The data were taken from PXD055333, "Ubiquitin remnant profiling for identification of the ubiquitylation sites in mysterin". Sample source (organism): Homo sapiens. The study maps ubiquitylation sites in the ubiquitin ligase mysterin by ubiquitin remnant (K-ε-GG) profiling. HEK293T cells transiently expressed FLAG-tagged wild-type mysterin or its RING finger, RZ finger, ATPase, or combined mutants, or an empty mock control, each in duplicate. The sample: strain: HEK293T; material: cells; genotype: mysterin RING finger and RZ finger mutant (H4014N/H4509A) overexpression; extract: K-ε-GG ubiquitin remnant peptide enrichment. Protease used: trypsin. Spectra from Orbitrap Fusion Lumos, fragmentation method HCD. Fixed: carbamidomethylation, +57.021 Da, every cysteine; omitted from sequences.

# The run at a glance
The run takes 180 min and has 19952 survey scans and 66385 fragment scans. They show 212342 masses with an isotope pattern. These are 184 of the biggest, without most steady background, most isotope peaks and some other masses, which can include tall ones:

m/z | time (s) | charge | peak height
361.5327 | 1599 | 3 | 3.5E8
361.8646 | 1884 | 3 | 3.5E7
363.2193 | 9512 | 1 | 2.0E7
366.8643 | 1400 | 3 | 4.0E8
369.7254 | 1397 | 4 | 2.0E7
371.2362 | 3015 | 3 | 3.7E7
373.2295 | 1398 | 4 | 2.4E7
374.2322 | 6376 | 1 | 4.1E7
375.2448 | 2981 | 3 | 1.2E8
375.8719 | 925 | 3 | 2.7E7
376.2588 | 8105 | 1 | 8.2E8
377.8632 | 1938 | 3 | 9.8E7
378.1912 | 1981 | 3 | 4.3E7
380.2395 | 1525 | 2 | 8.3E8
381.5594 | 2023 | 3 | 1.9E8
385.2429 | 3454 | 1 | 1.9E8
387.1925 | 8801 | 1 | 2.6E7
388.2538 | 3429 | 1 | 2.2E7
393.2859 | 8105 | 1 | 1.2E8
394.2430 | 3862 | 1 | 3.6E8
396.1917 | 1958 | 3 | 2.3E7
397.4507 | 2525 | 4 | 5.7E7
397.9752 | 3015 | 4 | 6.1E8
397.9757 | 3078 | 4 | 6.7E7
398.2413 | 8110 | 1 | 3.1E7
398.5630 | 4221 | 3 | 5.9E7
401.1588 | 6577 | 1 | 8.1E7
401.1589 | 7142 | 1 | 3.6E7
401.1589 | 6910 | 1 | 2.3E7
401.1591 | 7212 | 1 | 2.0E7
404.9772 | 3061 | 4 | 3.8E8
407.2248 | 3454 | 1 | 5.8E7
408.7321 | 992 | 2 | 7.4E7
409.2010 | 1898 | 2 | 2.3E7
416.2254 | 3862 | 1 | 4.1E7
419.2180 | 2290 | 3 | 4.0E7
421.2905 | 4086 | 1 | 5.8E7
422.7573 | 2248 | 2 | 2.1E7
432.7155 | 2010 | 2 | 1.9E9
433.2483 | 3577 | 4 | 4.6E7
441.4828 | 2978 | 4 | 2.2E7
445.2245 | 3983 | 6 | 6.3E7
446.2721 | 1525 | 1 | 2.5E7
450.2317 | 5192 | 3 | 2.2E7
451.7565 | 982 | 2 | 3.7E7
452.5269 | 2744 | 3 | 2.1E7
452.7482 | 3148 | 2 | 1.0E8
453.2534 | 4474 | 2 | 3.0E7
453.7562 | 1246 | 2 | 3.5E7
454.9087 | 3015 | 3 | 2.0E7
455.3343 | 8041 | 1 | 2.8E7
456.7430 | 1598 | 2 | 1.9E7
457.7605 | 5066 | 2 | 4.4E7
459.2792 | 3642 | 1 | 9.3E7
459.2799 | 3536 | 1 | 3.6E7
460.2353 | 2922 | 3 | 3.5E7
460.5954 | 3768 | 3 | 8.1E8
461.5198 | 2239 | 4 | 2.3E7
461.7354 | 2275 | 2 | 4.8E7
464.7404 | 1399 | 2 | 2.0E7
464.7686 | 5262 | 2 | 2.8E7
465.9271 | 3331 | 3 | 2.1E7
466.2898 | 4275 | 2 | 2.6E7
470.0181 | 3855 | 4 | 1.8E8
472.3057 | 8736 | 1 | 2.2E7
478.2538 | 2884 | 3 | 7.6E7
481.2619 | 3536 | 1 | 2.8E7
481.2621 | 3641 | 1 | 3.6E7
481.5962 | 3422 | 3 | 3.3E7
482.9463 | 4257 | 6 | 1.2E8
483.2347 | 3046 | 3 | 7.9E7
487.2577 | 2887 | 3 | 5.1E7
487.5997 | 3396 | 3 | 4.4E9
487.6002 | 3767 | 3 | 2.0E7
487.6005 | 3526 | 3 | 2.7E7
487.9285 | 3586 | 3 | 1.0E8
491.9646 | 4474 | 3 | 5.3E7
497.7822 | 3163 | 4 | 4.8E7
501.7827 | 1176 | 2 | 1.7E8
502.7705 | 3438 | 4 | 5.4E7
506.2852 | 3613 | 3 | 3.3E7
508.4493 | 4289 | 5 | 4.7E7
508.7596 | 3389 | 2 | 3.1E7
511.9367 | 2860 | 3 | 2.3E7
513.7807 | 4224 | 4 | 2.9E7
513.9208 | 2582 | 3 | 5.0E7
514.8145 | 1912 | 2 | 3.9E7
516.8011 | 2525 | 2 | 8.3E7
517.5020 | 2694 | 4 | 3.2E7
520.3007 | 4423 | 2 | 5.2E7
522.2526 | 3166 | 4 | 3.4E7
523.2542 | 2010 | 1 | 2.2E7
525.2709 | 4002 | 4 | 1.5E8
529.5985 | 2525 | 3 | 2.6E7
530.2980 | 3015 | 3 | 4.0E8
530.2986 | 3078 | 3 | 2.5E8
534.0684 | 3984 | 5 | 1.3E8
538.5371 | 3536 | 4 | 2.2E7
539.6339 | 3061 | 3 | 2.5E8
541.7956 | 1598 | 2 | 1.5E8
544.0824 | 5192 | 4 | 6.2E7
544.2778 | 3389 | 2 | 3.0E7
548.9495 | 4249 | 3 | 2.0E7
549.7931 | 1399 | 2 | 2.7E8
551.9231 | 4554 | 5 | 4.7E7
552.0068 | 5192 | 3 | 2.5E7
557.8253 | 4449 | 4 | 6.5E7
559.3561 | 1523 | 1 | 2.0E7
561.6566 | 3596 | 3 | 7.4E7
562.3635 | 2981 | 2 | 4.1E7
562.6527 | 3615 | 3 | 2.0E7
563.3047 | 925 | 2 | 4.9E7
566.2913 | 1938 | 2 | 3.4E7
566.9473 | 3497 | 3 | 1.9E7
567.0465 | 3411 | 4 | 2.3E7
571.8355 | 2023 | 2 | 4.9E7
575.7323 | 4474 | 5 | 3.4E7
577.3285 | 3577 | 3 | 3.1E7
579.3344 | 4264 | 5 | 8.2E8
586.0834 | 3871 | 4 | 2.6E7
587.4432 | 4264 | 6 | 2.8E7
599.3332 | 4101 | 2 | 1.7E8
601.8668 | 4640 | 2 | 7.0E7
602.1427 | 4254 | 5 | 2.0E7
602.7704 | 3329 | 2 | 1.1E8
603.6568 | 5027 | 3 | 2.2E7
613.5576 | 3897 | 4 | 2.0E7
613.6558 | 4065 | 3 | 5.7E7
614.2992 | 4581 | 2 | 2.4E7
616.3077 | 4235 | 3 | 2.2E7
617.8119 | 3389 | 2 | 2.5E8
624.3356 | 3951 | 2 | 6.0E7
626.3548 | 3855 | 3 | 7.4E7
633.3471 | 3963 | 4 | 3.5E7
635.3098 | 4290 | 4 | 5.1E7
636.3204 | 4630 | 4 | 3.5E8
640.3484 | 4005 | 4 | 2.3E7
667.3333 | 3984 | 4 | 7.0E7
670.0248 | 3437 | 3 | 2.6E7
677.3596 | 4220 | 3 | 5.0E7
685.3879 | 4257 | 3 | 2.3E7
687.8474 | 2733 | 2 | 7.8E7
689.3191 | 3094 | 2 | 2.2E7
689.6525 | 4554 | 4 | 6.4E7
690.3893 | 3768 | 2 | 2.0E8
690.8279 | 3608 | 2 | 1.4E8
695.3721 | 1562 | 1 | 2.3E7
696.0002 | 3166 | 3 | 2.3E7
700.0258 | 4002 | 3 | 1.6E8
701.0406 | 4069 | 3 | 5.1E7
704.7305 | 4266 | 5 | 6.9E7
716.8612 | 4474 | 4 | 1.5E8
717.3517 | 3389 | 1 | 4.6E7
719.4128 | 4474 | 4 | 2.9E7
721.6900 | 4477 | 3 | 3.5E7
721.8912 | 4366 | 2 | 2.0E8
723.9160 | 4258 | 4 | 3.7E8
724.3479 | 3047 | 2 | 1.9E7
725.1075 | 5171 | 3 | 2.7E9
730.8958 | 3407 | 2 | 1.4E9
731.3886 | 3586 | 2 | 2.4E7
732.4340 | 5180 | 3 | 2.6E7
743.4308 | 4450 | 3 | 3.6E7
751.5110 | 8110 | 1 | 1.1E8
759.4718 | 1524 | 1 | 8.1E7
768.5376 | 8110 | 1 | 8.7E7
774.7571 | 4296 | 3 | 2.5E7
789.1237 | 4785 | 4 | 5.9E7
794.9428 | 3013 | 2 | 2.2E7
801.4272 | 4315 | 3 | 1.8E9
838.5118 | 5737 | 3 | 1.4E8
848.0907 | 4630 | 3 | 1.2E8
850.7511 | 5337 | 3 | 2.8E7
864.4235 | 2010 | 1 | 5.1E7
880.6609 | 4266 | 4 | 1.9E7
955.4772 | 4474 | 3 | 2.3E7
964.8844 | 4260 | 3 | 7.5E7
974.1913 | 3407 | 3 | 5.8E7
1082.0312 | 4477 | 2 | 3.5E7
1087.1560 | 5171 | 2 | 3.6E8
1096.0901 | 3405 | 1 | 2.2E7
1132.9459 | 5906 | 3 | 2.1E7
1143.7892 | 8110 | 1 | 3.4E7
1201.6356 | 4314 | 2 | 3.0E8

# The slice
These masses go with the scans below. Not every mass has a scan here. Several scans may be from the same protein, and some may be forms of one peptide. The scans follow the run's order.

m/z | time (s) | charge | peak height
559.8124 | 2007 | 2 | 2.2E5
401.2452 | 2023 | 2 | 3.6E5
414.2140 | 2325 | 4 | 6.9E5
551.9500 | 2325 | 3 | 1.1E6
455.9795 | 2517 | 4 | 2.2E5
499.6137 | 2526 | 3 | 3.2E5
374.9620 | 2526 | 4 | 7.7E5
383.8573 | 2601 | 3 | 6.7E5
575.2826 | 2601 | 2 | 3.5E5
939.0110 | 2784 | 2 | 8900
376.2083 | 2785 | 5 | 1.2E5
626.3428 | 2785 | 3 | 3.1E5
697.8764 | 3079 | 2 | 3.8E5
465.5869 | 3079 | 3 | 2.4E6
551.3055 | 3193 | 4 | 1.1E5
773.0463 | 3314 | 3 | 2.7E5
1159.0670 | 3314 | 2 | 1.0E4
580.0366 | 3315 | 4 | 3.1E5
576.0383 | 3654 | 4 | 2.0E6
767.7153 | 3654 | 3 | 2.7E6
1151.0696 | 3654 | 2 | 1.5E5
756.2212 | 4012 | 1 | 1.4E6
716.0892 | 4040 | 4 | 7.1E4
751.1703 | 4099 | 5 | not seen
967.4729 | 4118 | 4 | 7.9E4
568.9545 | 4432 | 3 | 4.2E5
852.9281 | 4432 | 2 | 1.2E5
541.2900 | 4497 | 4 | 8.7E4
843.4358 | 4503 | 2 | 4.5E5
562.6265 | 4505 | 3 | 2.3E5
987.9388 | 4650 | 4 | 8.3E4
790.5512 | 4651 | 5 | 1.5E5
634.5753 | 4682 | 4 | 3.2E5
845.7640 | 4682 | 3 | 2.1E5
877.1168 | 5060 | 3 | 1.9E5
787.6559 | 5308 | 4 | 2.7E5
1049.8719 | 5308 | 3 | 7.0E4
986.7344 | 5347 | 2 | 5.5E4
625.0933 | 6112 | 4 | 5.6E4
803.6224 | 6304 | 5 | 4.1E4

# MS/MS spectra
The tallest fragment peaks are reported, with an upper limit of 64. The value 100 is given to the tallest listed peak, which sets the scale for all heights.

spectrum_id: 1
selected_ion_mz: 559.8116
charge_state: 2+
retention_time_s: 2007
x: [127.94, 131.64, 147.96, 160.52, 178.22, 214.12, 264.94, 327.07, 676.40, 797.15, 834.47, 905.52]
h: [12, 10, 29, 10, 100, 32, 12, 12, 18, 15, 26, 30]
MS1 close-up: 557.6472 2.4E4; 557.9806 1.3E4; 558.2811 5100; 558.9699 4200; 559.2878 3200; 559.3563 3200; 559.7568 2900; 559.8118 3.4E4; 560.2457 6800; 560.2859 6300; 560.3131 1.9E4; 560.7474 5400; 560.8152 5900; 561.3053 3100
Fragment annotation: 676.40 -> y5 | 834.47 -> y7 +SA | 905.52 -> y8 +A | 214.12 -> b2 +VN
ID: VNASASSLK[GG]K, probability 80% or VNASASSLKK[GG], probability 10%

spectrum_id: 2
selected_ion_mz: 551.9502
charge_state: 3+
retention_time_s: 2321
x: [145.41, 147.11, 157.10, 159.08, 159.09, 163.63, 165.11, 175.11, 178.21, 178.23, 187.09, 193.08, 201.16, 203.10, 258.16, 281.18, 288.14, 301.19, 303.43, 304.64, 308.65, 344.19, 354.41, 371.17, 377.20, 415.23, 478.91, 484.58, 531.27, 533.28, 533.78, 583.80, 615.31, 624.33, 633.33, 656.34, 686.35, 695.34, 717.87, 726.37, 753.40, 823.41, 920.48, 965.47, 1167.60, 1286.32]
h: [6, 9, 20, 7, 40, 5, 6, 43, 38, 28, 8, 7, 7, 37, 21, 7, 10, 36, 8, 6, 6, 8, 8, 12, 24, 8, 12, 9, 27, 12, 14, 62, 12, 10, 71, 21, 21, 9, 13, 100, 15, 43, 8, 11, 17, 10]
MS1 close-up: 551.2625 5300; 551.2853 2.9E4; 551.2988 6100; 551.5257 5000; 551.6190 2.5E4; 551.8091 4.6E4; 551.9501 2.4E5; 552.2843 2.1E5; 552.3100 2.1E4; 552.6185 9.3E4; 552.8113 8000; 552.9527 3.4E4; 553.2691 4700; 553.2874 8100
Fragment annotation: 147.11 -> y1 +K | 301.19 -> y3 +PG | 415.23 -> y4 +N | 615.31 -> y6 +AE | 686.35 -> y7 +A | 823.41 -> y8 +H | 533.28 -> y9++ +K[GG] | 583.80 -> y10++ +T | 633.33 -> y11++ +V | 726.37 -> y12++ +W | 484.58 -> y12+++ | 203.10 -> b2 +TT | 624.33 -> y11-H2O++ | 717.87 -> y12-NH3++ | 371.17 -> b3-H2O | 175.11 -> a2 | 288.14 -> int TW | 344.19 -> int TK[GG] | 159.09 -> W immonium | 533.78 -> y9++ iso1
ID: TTWVTK[GG]HAAENPGK, probability 99%

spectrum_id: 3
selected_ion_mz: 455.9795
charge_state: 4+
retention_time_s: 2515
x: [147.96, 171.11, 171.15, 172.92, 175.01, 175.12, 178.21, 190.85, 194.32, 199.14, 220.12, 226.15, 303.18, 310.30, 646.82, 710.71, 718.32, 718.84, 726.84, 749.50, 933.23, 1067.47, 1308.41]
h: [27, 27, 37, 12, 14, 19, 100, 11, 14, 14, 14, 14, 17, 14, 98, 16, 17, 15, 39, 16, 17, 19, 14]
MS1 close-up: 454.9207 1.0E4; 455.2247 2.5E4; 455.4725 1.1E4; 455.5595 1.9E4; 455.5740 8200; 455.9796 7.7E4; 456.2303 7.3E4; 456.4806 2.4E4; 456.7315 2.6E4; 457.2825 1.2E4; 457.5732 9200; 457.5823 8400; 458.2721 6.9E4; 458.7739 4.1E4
Fragment annotation: 175.12 -> y1 +R | 303.18 -> y2 +Q | 1067.47 -> y7 | 646.82 -> y9++ +PK | 726.84 -> y10++ +C | 171.11 -> b2 +AV | 718.32 -> y10-NH3++ | 171.15 -> int VV-CO | 199.14 -> int VV | 226.15 -> int PK
ID: AVVVCPKDEDYK[GG]QR, probability 80% or AVVVCPK[GG]DEDYKQR, probability 10%

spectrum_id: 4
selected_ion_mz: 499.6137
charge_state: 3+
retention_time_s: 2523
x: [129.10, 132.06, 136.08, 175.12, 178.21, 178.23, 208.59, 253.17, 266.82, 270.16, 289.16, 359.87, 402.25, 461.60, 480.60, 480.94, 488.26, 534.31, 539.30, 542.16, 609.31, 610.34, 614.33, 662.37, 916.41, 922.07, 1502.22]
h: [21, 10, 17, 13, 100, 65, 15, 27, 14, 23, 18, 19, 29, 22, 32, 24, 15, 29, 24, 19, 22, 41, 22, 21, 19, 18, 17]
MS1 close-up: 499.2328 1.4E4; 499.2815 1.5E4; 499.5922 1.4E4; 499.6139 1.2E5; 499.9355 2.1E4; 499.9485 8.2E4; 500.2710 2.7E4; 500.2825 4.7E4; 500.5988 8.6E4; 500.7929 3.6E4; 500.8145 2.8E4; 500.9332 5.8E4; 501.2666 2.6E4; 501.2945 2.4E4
Fragment annotation: 175.12 -> y1 +R | 289.16 -> y2 +N | 402.25 -> y3 +L | 539.30 -> y4 +H | 270.16 -> y4++ | 610.34 -> y5 +A | 614.33 -> y9++ | 253.17 -> b2-NH3
ID: IRPFMK[GG]AHLNR, probability 99%

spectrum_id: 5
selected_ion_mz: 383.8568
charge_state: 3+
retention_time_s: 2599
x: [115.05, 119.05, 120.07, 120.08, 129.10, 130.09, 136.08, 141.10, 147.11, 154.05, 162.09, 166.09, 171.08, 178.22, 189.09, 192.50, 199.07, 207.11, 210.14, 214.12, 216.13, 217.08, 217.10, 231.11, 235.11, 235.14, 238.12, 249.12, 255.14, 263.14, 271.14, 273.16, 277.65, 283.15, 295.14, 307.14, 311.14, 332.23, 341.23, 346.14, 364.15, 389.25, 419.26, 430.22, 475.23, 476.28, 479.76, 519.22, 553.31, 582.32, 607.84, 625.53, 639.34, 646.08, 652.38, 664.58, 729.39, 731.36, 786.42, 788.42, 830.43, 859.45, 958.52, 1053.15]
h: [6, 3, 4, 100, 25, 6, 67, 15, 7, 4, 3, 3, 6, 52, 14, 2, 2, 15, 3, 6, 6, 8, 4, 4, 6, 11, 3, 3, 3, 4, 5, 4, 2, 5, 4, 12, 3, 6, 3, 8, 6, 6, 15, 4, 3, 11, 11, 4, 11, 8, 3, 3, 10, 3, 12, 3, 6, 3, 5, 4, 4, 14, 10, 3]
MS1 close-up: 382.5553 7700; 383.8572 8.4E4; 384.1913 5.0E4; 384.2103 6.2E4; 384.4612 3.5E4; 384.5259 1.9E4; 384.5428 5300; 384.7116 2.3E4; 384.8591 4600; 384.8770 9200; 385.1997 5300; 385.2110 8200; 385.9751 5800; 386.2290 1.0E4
Fragment annotation: 147.11 -> y1 +K | 389.25 -> y2 +K[GG] | 476.28 -> y3 +S | 639.34 -> y4 +Y | 786.42 -> y5 +F | 235.11 -> b2 +FS | 364.15 -> b3 +E | 129.10 -> y1-H2O | 130.09 -> y1-NH3 | 217.10 -> b2-H2O | 346.14 -> b3-H2O | 207.11 -> a2 | 189.09 -> int SE-CO | 199.07 -> int SE-H2O | 217.08 -> int SE | 283.15 -> int FY-CO | 311.14 -> int FY | 120.08 -> F immonium | 136.08 -> Y immonium
ID: FSEFYSK[GG]K, probability 99%

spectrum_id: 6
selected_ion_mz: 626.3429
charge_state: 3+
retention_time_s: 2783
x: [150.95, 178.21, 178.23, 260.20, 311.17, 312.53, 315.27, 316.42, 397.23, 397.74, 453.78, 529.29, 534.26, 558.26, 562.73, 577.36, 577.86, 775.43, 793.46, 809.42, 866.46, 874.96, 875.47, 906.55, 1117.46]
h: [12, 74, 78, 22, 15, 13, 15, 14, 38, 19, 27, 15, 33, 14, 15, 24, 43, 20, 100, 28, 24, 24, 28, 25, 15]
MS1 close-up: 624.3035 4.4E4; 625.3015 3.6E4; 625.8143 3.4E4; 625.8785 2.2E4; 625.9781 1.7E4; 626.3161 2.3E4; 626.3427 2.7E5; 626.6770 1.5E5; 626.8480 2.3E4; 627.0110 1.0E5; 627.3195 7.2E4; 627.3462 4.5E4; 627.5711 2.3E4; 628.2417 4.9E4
Fragment annotation: 260.20 -> y2 +LK | 793.46 -> y7 | 397.23 -> y7++ | 906.55 -> y8 +L | 453.78 -> y8++ | 874.96 -> y15++ | 809.42 -> b14++ | 866.46 -> y15-NH3++ | 311.17 -> b3-H2O | 875.47 -> y15++ iso1
ID: KAEVEGK[GG]DLPEHAVLK, probability 85% or K[GG]AEVEGKDLPEHAVLK, probability 5%

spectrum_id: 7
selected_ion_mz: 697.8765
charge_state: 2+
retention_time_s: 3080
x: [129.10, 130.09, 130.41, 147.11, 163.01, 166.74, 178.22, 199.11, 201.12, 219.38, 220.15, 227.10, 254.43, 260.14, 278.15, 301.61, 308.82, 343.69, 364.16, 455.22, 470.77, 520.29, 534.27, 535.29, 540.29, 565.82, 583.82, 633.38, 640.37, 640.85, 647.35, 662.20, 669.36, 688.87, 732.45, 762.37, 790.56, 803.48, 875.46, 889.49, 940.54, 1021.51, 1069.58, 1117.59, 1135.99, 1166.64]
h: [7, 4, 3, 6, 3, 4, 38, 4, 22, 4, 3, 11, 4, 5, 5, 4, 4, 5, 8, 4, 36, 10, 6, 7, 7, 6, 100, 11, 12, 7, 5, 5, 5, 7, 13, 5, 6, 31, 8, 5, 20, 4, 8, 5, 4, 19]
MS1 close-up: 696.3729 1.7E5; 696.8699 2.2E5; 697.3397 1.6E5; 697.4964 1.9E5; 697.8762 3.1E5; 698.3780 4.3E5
Fragment annotation: 147.11 -> y1 +K | 278.15 -> y2 +M | 520.29 -> y3 +K[GG] | 633.38 -> y4 +L | 732.45 -> y5 +V | 803.48 -> y6 +A | 940.54 -> y7 +H | 470.77 -> y7++ | 1069.58 -> y8 +E | 535.29 -> y8++ | 1166.64 -> y9 +P | 583.82 -> y9++ | 640.37 -> y10++ +L | 455.22 -> b4 | 762.37 -> b7 +HAV | 875.46 -> b8 +L | 1117.59 -> b9 +K[GG] | 129.10 -> y1-H2O | 130.09 -> y1-NH3 | 260.14 -> y2-H2O | 201.12 -> a2 | 688.87 -> parent-H2O++ | 199.11 -> int PE-CO | 227.10 -> int PE | 364.16 -> int PEH | 534.27 -> int PEHAV | 647.35 -> int PEHAVL
ID: DLPEHAVLK[GG]MK, probability 99%

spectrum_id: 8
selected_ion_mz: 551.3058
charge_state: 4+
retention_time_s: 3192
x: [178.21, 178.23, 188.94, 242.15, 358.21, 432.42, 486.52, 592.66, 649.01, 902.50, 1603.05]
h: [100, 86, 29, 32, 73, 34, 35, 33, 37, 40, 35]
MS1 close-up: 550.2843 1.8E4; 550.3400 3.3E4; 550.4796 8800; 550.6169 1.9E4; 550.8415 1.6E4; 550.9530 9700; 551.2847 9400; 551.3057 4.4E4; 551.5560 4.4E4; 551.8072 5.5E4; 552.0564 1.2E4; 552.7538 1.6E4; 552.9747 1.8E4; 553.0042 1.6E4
Fragment annotation: 358.21 -> y4 | 242.15 -> b2 +IQ
ID: IQQLQEK[GG]NLHAVVQTPGGK, probability 60%

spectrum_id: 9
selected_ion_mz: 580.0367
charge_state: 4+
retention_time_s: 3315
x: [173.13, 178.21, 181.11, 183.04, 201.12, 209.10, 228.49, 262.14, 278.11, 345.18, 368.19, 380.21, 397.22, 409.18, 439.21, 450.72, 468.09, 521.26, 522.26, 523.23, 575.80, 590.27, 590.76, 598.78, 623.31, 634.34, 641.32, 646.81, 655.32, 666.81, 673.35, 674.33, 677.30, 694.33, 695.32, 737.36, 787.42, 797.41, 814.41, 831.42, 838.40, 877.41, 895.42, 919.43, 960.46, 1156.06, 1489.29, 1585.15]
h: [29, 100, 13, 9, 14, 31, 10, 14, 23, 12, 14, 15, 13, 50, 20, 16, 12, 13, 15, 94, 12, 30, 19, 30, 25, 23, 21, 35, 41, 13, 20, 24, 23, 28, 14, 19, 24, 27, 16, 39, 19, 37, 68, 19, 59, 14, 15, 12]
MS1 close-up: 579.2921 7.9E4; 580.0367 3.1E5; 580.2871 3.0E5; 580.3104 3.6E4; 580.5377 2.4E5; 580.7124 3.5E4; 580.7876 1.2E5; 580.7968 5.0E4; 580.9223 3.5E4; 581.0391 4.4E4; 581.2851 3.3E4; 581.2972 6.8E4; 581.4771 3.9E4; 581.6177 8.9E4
Fragment annotation: 262.14 -> y2 +DK | 522.26 -> y4 +IM[Oxidation] | 623.31 -> y5 +T | 737.36 -> y6 +N | 838.40 -> y7 +T | 895.42 -> y8 +G | 209.10 -> b2 +HA | 409.18 -> b4 +AE | 523.23 -> b5 +N | 677.30 -> b7 +PG | 919.43 -> b8 +K[GG] | 598.78 -> b10++ +YN | 655.32 -> b11++ +I | 345.18 -> y3-CH4SO | 831.42 -> y8-CH4SO | 877.41 -> y8-H2O | 439.21 -> y8-H2O++ | 590.27 -> b10-NH3++ | 646.81 -> b11-NH3++ | 181.11 -> a2 | 278.11 -> int YN | 397.22 -> int PGK[GG] | 674.33 -> int PGK[GG]YN | 787.42 -> int PGK[GG]YNI
ID: HAAENPGK[GG]YNILGTNTIM[Oxidation]DK, probability 99%
Another precursor seems to contribute: SIYYITGESK, 2+, precursor 580.80. Ions: 201.12 -> b2 | 521.26 -> y5 | 634.34 -> y6 | 797.41 -> y7 | 960.46 -> y8

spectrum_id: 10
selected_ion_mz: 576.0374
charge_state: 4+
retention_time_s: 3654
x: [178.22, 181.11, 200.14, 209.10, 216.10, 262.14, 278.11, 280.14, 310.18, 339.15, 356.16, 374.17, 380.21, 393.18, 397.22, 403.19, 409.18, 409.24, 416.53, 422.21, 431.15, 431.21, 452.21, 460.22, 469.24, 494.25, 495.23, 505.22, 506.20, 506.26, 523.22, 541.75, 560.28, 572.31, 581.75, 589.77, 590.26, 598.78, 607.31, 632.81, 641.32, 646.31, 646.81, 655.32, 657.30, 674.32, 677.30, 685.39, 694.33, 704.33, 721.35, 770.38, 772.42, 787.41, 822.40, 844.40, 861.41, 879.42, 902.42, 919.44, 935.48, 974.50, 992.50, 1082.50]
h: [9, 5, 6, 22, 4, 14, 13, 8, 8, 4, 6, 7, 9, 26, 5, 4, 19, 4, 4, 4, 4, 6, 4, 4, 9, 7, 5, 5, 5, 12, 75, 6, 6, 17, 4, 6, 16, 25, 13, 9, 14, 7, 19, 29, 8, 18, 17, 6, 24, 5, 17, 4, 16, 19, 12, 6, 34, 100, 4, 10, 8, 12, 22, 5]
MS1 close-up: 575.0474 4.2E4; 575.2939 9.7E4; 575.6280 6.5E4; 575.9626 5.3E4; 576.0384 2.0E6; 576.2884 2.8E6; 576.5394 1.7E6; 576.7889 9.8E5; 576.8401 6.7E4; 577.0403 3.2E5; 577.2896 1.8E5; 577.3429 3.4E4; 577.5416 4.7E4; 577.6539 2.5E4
Relative to scan 9, the neutral mass is about 16.00 Da lighter. The peaks in common include scan 9's b2, b4, b5, b7, b8, b10++, b11++ and y2. Moved by the same mass: that scan's y4 to 506.26, y5 to 607.31, y6 to 721.35, y7 to 822.40, y8 to 879.42.
Fragment annotation: 262.14 -> y2 +DK | 393.18 -> y3 +M | 506.26 -> y4 +I | 607.31 -> y5 +T | 721.35 -> y6 +N | 822.40 -> y7 +T | 879.42 -> y8 +G | 992.50 -> y9 +L | 209.10 -> b2 +HA | 280.14 -> b3 +A | 409.18 -> b4 +E | 523.22 -> b5 +N | 677.30 -> b7 +PG | 339.15 -> b7++ | 919.44 -> b8 +K[GG] | 460.22 -> b8++ | 1082.50 -> b9 +Y | 541.75 -> b9++ | 598.78 -> b10++ +N | 655.32 -> b11++ +I | 704.33 -> y6-NH3 | 403.19 -> y7-NH3++ | 861.41 -> y8-H2O | 431.21 -> y8-H2O++ | 974.50 -> y9-H2O | 505.22 -> b5-H2O | 506.20 -> b5-NH3 | 589.77 -> b10-H2O++ | 590.26 -> b10-NH3++ | 646.31 -> b11-H2O++ | 646.81 -> b11-NH3++ | 181.11 -> a2 | 495.23 -> a5 | 216.10 -> int TN | 278.11 -> int YN | 374.17 -> int GTNT | 397.22 -> int PGK[GG] | 674.32 -> int PGK[GG]YN | 787.41 -> int PGK[GG]YNI
ID: HAAENPGK[GG]YNILGTNTIMDK, probability 99%
Another precursor seems to contribute: ESYSIYVYK, 2+, precursor 576.29. Ions: 310.18 -> y2 | 409.24 -> y3 | 572.31 -> y4 | 685.39 -> y5 | 772.42 -> y6 | 935.48 -> y7

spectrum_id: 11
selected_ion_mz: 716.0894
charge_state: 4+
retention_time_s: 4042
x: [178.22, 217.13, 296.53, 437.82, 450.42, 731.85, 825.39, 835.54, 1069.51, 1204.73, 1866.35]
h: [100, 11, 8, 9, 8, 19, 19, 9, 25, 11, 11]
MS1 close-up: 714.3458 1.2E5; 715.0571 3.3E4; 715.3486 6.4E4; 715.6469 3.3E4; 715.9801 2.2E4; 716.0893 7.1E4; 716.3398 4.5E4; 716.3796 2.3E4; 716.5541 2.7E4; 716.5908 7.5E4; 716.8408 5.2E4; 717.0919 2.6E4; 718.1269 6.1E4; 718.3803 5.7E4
Fragment annotation: 825.39 -> y8 | 1069.51 -> y10 +PF | 731.85 -> b13++
ID: TQEK[GG]AHPEVAEAGIGCPFAGVGCSFK, probability 60%

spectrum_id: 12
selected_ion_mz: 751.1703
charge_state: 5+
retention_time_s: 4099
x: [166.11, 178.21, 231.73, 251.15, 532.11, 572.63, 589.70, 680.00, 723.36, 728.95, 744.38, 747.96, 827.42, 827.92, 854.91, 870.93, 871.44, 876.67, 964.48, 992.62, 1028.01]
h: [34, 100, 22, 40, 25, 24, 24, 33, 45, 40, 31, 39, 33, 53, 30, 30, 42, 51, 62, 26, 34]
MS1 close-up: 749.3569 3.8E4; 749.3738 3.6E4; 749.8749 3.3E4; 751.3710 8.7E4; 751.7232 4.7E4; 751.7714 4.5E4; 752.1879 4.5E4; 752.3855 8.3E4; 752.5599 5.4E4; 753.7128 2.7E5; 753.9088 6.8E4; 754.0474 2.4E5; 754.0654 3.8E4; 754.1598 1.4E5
Fragment annotation: 166.11 -> y2++ +RR | 827.42 -> y15++ | 870.93 -> y16++ +S | 1028.01 -> y18++ +QW | 251.15 -> b2 +LH | 827.92 -> y15++ iso1
ID: LHSFESHKDEIFQVQWSPHNETILASSGTDRR, probability 60%

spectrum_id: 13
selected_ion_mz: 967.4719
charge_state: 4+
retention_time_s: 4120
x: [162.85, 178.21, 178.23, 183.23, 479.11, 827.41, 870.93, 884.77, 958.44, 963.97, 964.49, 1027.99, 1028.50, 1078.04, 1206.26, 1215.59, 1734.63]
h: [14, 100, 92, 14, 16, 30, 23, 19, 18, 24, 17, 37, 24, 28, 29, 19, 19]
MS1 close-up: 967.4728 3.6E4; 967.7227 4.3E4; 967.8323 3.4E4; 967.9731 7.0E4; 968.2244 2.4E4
Fragment annotation: 827.41 -> y15++ | 870.93 -> y16++ +S | 963.97 -> y17++ +W | 1027.99 -> y18++ +Q
ID: LHSFESHK[GG]DEIFQVQWSPHNETILASSGTDRR via the M+1 peak, probability 50% or LHSFESHK[GG]DEIFQVQ[Deamidated]WSPHNETILASSGTDRR, probability 5%

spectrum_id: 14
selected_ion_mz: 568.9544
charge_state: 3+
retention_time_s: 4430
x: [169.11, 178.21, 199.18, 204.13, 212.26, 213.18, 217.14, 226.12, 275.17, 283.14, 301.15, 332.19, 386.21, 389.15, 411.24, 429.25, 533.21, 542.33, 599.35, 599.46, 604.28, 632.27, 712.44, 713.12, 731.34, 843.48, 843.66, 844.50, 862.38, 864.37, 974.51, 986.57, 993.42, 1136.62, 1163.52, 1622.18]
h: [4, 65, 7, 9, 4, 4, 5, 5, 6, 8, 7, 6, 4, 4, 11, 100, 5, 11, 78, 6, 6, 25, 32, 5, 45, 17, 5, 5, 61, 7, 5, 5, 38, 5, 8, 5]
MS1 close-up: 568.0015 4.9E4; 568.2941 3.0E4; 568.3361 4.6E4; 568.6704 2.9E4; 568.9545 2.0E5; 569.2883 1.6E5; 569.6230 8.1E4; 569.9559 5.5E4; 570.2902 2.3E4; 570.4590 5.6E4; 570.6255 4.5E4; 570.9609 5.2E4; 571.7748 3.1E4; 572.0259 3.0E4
Fragment annotation: 204.13 -> y2 +GK | 275.17 -> y3 +A | 332.19 -> y4 +G | 429.25 -> y5 +P | 542.33 -> y6 +L | 599.35 -> y7 +G | 712.44 -> y8 +I | 843.48 -> y9 +M | 974.51 -> y10 +M | 533.21 -> b4 | 632.27 -> b5 +V | 731.34 -> b6 +V | 862.38 -> b7 +M | 993.42 -> b8 +M | 226.12 -> b2-H2O | 604.28 -> a5 | 283.14 -> int PGAG | 389.15 -> int CEV
ID: KDCEVVMMIGLPGAGK, probability 99%

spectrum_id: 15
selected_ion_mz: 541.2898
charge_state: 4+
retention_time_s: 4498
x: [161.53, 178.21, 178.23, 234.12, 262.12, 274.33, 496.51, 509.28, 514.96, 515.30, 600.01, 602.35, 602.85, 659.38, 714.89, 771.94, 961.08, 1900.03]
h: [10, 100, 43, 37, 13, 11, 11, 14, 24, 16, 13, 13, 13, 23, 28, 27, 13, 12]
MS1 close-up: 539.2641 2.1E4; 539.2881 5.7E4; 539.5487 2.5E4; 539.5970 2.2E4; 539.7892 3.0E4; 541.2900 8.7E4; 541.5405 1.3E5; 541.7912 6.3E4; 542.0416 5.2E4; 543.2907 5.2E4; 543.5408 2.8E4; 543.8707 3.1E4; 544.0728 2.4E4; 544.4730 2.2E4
Fragment annotation: 602.35 -> y9++ | 659.38 -> y10++ +N | 771.94 -> y12++ +PQ | 514.96 -> y12+++ | 262.12 -> b2 +NF | 714.89 -> y11-NH3++ | 234.12 -> a2 | 602.85 -> y9++ iso1
ID: NFLMNPQNGLK[GG]IRPFMK, probability 75% or NFLMNPQNGLKIRPFMK[GG], probability 10%

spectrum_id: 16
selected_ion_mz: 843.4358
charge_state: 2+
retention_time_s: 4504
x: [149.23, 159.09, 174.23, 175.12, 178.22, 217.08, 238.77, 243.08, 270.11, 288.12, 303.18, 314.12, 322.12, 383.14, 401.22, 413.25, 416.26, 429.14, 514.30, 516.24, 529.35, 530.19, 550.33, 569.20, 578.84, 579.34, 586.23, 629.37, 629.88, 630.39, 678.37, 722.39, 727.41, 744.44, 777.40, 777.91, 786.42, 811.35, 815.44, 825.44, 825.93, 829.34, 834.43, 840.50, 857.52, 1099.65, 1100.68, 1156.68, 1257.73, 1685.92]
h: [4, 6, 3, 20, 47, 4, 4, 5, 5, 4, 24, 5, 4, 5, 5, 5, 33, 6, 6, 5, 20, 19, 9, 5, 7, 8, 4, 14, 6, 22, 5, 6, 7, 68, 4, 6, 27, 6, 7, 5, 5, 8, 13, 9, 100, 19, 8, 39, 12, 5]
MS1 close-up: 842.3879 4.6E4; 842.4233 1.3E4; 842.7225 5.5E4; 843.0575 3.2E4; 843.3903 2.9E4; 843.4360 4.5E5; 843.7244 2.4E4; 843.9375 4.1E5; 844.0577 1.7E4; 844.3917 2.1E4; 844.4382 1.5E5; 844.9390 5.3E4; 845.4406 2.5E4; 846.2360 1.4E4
Fragment annotation: 175.12 -> y1 +R | 303.18 -> y2 +Q | 416.26 -> y3 +L | 529.35 -> y4 +L | 630.39 -> y5 +T | 744.44 -> y6 +N | 857.52 -> y7 +L | 1099.65 -> y8 +K[GG] | 550.33 -> y8++ | 1156.68 -> y9 +G | 578.84 -> y9++ | 1257.73 -> y10 +T | 629.37 -> y10++ | 722.39 -> y12++ +AD | 243.08 -> b2 +[Gln->pyro-Glu]-QM | 314.12 -> b3 +A | 429.14 -> b4 +D | 530.19 -> b5 +T | 829.34 -> b7 +GK[GG] | 727.41 -> y6-NH3 | 840.50 -> y7-NH3 | 678.37 -> y11-NH3++ | 569.20 -> b6-H2O | 811.35 -> b7-H2O | 834.43 -> parent-H2O++ | 217.08 -> int DT | 270.11 -> int ADT-H2O | 288.12 -> int ADT | 401.22 -> int TGK[GG] | 514.30 -> int TGK[GG]L | 516.24 -> int DTGK[GG] | 579.34 -> y9++ iso1
ID: [Gln->pyro-Glu]-QMADTGK[GG]LNTLLQR, probability 99%

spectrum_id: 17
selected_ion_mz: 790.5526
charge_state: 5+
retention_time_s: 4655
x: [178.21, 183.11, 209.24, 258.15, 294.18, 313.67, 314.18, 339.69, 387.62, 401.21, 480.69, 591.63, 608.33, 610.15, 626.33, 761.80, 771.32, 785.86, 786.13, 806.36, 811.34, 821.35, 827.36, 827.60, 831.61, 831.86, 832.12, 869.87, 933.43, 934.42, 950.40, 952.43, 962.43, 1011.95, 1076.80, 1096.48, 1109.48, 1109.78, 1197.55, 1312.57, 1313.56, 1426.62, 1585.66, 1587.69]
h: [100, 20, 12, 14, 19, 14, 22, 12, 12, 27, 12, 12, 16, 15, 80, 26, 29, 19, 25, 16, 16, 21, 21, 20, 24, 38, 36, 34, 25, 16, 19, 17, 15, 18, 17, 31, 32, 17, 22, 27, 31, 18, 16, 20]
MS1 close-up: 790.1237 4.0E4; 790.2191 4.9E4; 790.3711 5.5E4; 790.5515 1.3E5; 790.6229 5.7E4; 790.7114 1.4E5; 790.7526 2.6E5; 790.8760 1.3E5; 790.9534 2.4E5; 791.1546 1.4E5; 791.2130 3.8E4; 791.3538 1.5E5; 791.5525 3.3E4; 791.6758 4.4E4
Fragment annotation: 294.18 -> y2 +FK | 933.43 -> y7 | 1096.48 -> y8 +Y | 1197.55 -> y9 +T | 1312.57 -> y10 +D | 1585.66 -> y12 +CL | 314.18 -> b2 +AK[GG] | 401.21 -> b3 +S | 626.33 -> b5 +PQ | 313.67 -> b5++ | 934.42 -> y15-NH3++ | 1313.56 -> y21-NH3++ | 608.33 -> b5-H2O
ID: AK[GG]SPQPPVEEEDEHFDDTVVCLDTYNCDLHFK, probability 90%

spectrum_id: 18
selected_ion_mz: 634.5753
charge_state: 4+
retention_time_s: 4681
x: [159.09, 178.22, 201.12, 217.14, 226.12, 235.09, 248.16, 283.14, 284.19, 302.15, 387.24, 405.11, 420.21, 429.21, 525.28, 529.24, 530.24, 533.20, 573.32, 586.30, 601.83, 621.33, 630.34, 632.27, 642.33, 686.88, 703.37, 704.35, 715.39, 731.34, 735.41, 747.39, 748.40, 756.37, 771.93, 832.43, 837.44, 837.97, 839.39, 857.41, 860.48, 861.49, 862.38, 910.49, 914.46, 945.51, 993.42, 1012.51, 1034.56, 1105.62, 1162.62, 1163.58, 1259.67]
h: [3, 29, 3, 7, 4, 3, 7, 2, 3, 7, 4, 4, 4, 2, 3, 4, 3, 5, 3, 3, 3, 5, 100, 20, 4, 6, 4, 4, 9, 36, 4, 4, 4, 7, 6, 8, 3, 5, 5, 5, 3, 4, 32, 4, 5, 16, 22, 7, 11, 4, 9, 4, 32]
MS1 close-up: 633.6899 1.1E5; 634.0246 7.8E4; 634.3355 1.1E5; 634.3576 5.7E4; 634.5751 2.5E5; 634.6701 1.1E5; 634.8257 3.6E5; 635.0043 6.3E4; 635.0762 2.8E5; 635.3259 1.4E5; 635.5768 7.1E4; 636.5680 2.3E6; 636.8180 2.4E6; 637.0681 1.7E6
Compared with scan 14, this peptide measures about 830.43 Da heavier. Shared peaks include scan 14's b4, b5, b6, b7 and b8. Shifted by that mass: scan 14's y2 to 1034.56 (y8 here), y3 to 1105.62 (y9 here), y4 to 1162.62 (y10 here), y5 to 1259.67 (y11 here).
Fragment annotation: 248.16 -> y2 +TK | 735.41 -> y6 | 1034.56 -> y8 +GK[GG] | 1105.62 -> y9 +A | 1162.62 -> y10 +G | 1259.67 -> y11 +P | 630.34 -> y11++ | 686.88 -> y12++ +L | 715.39 -> y13++ +G | 771.93 -> y14++ +I | 533.20 -> b4 | 632.27 -> b5 +V | 731.34 -> b6 +V | 862.38 -> b7 +M | 993.42 -> b8 +M | 621.33 -> y11-H2O++ | 226.12 -> b2-H2O | 201.12 -> int VT | 283.14 -> int PGAG | 302.15 -> int MIG | 405.11 -> int DCE | 525.28 -> int PGAGK[GG] | 159.09 -> W immonium
ID: KDCEVVMMIGLPGAGK[GG]TTWVTK, probability 99%

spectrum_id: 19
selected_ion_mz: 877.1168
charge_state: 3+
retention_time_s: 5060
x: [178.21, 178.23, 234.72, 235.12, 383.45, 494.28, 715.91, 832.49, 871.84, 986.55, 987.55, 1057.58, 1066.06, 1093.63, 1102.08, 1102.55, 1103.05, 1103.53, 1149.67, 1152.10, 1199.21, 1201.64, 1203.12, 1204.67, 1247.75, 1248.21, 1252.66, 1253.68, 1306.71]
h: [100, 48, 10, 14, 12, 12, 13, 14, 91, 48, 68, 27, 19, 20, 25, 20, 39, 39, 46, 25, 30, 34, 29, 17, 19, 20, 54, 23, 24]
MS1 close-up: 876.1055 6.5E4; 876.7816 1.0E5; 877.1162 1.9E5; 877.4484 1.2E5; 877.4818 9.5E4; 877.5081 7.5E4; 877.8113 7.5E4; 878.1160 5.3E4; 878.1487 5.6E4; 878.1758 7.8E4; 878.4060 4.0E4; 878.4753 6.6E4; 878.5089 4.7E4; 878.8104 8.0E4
Fragment annotation: no ion series assigned
ID: no confident match

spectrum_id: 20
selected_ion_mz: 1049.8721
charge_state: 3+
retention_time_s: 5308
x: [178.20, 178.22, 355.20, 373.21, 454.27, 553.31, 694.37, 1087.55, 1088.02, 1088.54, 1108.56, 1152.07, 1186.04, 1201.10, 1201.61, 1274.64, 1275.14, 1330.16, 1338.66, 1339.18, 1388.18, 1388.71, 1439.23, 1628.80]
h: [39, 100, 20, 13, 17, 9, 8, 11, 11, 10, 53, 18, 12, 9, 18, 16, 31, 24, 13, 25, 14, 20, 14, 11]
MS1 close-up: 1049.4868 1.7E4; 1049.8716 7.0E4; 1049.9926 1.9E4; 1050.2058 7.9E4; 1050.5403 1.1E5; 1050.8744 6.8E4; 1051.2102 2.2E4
Fragment annotation: 553.31 -> y4 | 1108.56 -> y9 | 1628.80 -> y12 +K[GG]YD | 1087.55 -> y17++ | 1201.10 -> y19++ +VQ | 1274.64 -> y20++ +F | 1338.66 -> y21++ +Q | 1388.18 -> y22++ +V | 373.21 -> b4 | 1330.16 -> y21-NH3++ | 355.20 -> b4-H2O | 454.27 -> b5-H2O | 1201.61 -> y19++ iso1 | 1275.14 -> y20++ iso1 | 1339.18 -> y21++ iso1
ID: SALTVQFVQGIFVEK[GG]YDPTIEDSYRK, probability 90%

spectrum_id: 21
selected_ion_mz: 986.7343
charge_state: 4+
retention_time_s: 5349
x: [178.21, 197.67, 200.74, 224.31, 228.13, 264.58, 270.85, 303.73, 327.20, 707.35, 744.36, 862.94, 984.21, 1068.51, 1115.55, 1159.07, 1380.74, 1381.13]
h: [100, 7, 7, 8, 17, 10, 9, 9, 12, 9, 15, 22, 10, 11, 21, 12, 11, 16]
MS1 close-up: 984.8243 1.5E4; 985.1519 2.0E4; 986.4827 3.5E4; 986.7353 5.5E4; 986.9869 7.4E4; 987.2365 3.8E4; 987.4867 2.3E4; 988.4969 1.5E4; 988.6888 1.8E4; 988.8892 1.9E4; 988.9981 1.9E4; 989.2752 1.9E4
Fragment annotation: 707.35 -> y7 | 1115.55 -> y21++ | 1159.07 -> y22++ +S | 228.13 -> b2 +LN | 327.20 -> b3 +V
ID: LNVWDLSK[GG]IGEEQSPEDAEDGPPELLFIHGGHTAK via the M+1 peak, probability 60%

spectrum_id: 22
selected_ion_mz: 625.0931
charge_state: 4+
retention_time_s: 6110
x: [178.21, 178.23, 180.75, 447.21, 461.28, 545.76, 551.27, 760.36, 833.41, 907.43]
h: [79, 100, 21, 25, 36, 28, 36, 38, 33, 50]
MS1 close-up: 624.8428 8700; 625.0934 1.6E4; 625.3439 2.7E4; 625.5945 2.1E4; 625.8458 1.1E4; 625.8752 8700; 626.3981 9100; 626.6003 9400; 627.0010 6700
Fragment annotation: 760.36 -> y6 | 907.43 -> y7 +F
ID: GLIDVKPLGVIWGK[GG]FSEFYSK, probability 40% or GLIDVK[GG]PLGVIWGKFSEFYSK, probability 20%

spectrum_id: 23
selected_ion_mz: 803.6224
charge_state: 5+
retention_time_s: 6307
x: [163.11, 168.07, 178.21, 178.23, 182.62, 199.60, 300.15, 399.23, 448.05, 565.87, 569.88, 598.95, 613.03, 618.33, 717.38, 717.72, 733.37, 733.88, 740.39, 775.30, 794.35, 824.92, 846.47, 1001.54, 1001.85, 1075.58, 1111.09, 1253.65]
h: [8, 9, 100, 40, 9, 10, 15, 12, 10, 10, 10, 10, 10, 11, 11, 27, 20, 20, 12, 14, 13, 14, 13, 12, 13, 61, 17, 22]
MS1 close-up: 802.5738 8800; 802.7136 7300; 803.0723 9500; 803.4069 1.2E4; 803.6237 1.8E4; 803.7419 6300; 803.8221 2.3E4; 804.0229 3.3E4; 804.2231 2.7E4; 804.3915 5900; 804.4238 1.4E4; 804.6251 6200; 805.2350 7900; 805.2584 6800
Fragment annotation: 846.47 -> y7 | 1075.58 -> y19++ | 717.38 -> y19+++ | 1111.09 -> y20++ +A | 300.15 -> b3 +VAE | 1253.65 -> b12 | 733.37 -> b14++ +PD | 824.92 -> b16-NH3++ | 733.88 -> b14++ iso1
ID: VAEQVGIDRGDIPDLSQAPSSLLDALEQHLASLEGK[GG]K, probability 55% or VAEQVGIDRGDIPDLSQAPSSLLDALEQHLASLEGKK[GG], probability 5%

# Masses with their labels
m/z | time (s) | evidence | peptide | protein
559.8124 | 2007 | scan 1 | VNASASSLK[GG]K (site uncertain) | FSCN1
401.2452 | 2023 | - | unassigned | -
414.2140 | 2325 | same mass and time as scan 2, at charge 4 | TTWVTK[GG]HAAENPGK | HNRNPU
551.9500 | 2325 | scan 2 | TTWVTK[GG]HAAENPGK | HNRNPU
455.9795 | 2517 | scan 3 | AVVVCPKDEDYK[GG]QR (site uncertain) | HNRNPU
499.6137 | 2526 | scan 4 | IRPFMK[GG]AHLNR | UBLCP1
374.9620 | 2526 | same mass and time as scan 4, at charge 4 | IRPFMK[GG]AHLNR | UBLCP1
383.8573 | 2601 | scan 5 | FSEFYSK[GG]K | UBLCP1
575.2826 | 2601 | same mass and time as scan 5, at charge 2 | FSEFYSK[GG]K | UBLCP1
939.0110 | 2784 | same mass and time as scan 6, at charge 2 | KAEVEGK[GG]DLPEHAVLK (site uncertain) | HNRNPU
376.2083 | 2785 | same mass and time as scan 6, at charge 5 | KAEVEGK[GG]DLPEHAVLK (site uncertain) | HNRNPU
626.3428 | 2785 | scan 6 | KAEVEGK[GG]DLPEHAVLK (site uncertain) | HNRNPU
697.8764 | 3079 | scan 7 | DLPEHAVLK[GG]MK | HNRNPU
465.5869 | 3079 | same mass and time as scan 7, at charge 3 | DLPEHAVLK[GG]MK | HNRNPU
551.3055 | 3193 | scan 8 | IQQLQEK[GG]NLHAVVQTPGGK (uncertain) | CEP135, if the peptide is right
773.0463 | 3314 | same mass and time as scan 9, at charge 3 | HAAENPGK[GG]YNILGTNTIM[Oxidation]DK | HNRNPU
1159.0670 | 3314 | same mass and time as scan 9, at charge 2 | HAAENPGK[GG]YNILGTNTIM[Oxidation]DK | HNRNPU
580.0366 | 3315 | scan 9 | HAAENPGK[GG]YNILGTNTIM[Oxidation]DK | HNRNPU
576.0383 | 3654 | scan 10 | HAAENPGK[GG]YNILGTNTIMDK | HNRNPU
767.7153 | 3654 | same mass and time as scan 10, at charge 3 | HAAENPGK[GG]YNILGTNTIMDK | HNRNPU
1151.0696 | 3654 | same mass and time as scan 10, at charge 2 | HAAENPGK[GG]YNILGTNTIMDK | HNRNPU
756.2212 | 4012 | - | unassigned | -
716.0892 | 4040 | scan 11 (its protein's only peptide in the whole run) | TQEK[GG]AHPEVAEAGIGCPFAGVGCSFK (uncertain) | TRAF1, if the peptide is right (rests on one peptide)
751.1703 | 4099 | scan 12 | LHSFESHKDEIFQVQWSPHNETILASSGTDRR (uncertain) | RBBP4, if the peptide is right
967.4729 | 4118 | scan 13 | LHSFESHK[GG]DEIFQVQWSPHNETILASSGTDRR via the M+1 peak (uncertain) | RBBP4, if the peptide is right
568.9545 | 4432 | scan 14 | KDCEVVMMIGLPGAGK | HNRNPU
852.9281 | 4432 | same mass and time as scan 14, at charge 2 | KDCEVVMMIGLPGAGK | HNRNPU
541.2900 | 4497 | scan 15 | NFLMNPQNGLK[GG]IRPFMK (site uncertain) | UBLCP1
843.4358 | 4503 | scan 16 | [Gln->pyro-Glu]-QMADTGK[GG]LNTLLQR | HNRNPU
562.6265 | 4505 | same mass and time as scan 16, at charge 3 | [Gln->pyro-Glu]-QMADTGK[GG]LNTLLQR | HNRNPU
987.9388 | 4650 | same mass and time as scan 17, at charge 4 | AK[GG]SPQPPVEEEDEHFDDTVVCLDTYNCDLHFK | HNRNPU
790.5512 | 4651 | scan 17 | AK[GG]SPQPPVEEEDEHFDDTVVCLDTYNCDLHFK | HNRNPU
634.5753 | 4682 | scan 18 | KDCEVVMMIGLPGAGK[GG]TTWVTK | HNRNPU
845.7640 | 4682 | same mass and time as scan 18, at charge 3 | KDCEVVMMIGLPGAGK[GG]TTWVTK | HNRNPU
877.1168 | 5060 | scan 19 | unassigned | -
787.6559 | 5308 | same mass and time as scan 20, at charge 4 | SALTVQFVQGIFVEK[GG]YDPTIEDSYRK | RAP1A (or a close relative)
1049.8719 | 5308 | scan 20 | SALTVQFVQGIFVEK[GG]YDPTIEDSYRK | RAP1A (or a close relative)
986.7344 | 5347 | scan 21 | LNVWDLSK[GG]IGEEQSPEDAEDGPPELLFIHGGHTAK via the M+1 peak (uncertain) | RBBP4, if the peptide is right
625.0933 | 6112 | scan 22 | GLIDVKPLGVIWGK[GG]FSEFYSK (only a guess) | UBLCP1, if the peptide is right
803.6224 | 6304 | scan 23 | VAEQVGIDRGDIPDLSQAPSSLLDALEQHLASLEGK[GG]K (uncertain) | PICALM, if the peptide is right

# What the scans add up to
- Scans 2, 3, 6, 7, 9, 10, 14, 16, 17 and 18: 9 peptides of Heterogeneous nuclear ribonucleoprotein U (HNRNPU, Q00839). These scans cover residues 269-300, 495-536, 545-558, 603-616 and 620-637 of its 825 residues.
- Scans 4, 5 and 15: 3 peptides of Ubiquitin-like domain-containing CTD phosphatase 1 (UBLCP1, Q8WVY7). These scans cover residues 239-246 and 257-278 of its 318 residues. Scan 22 may belong here too.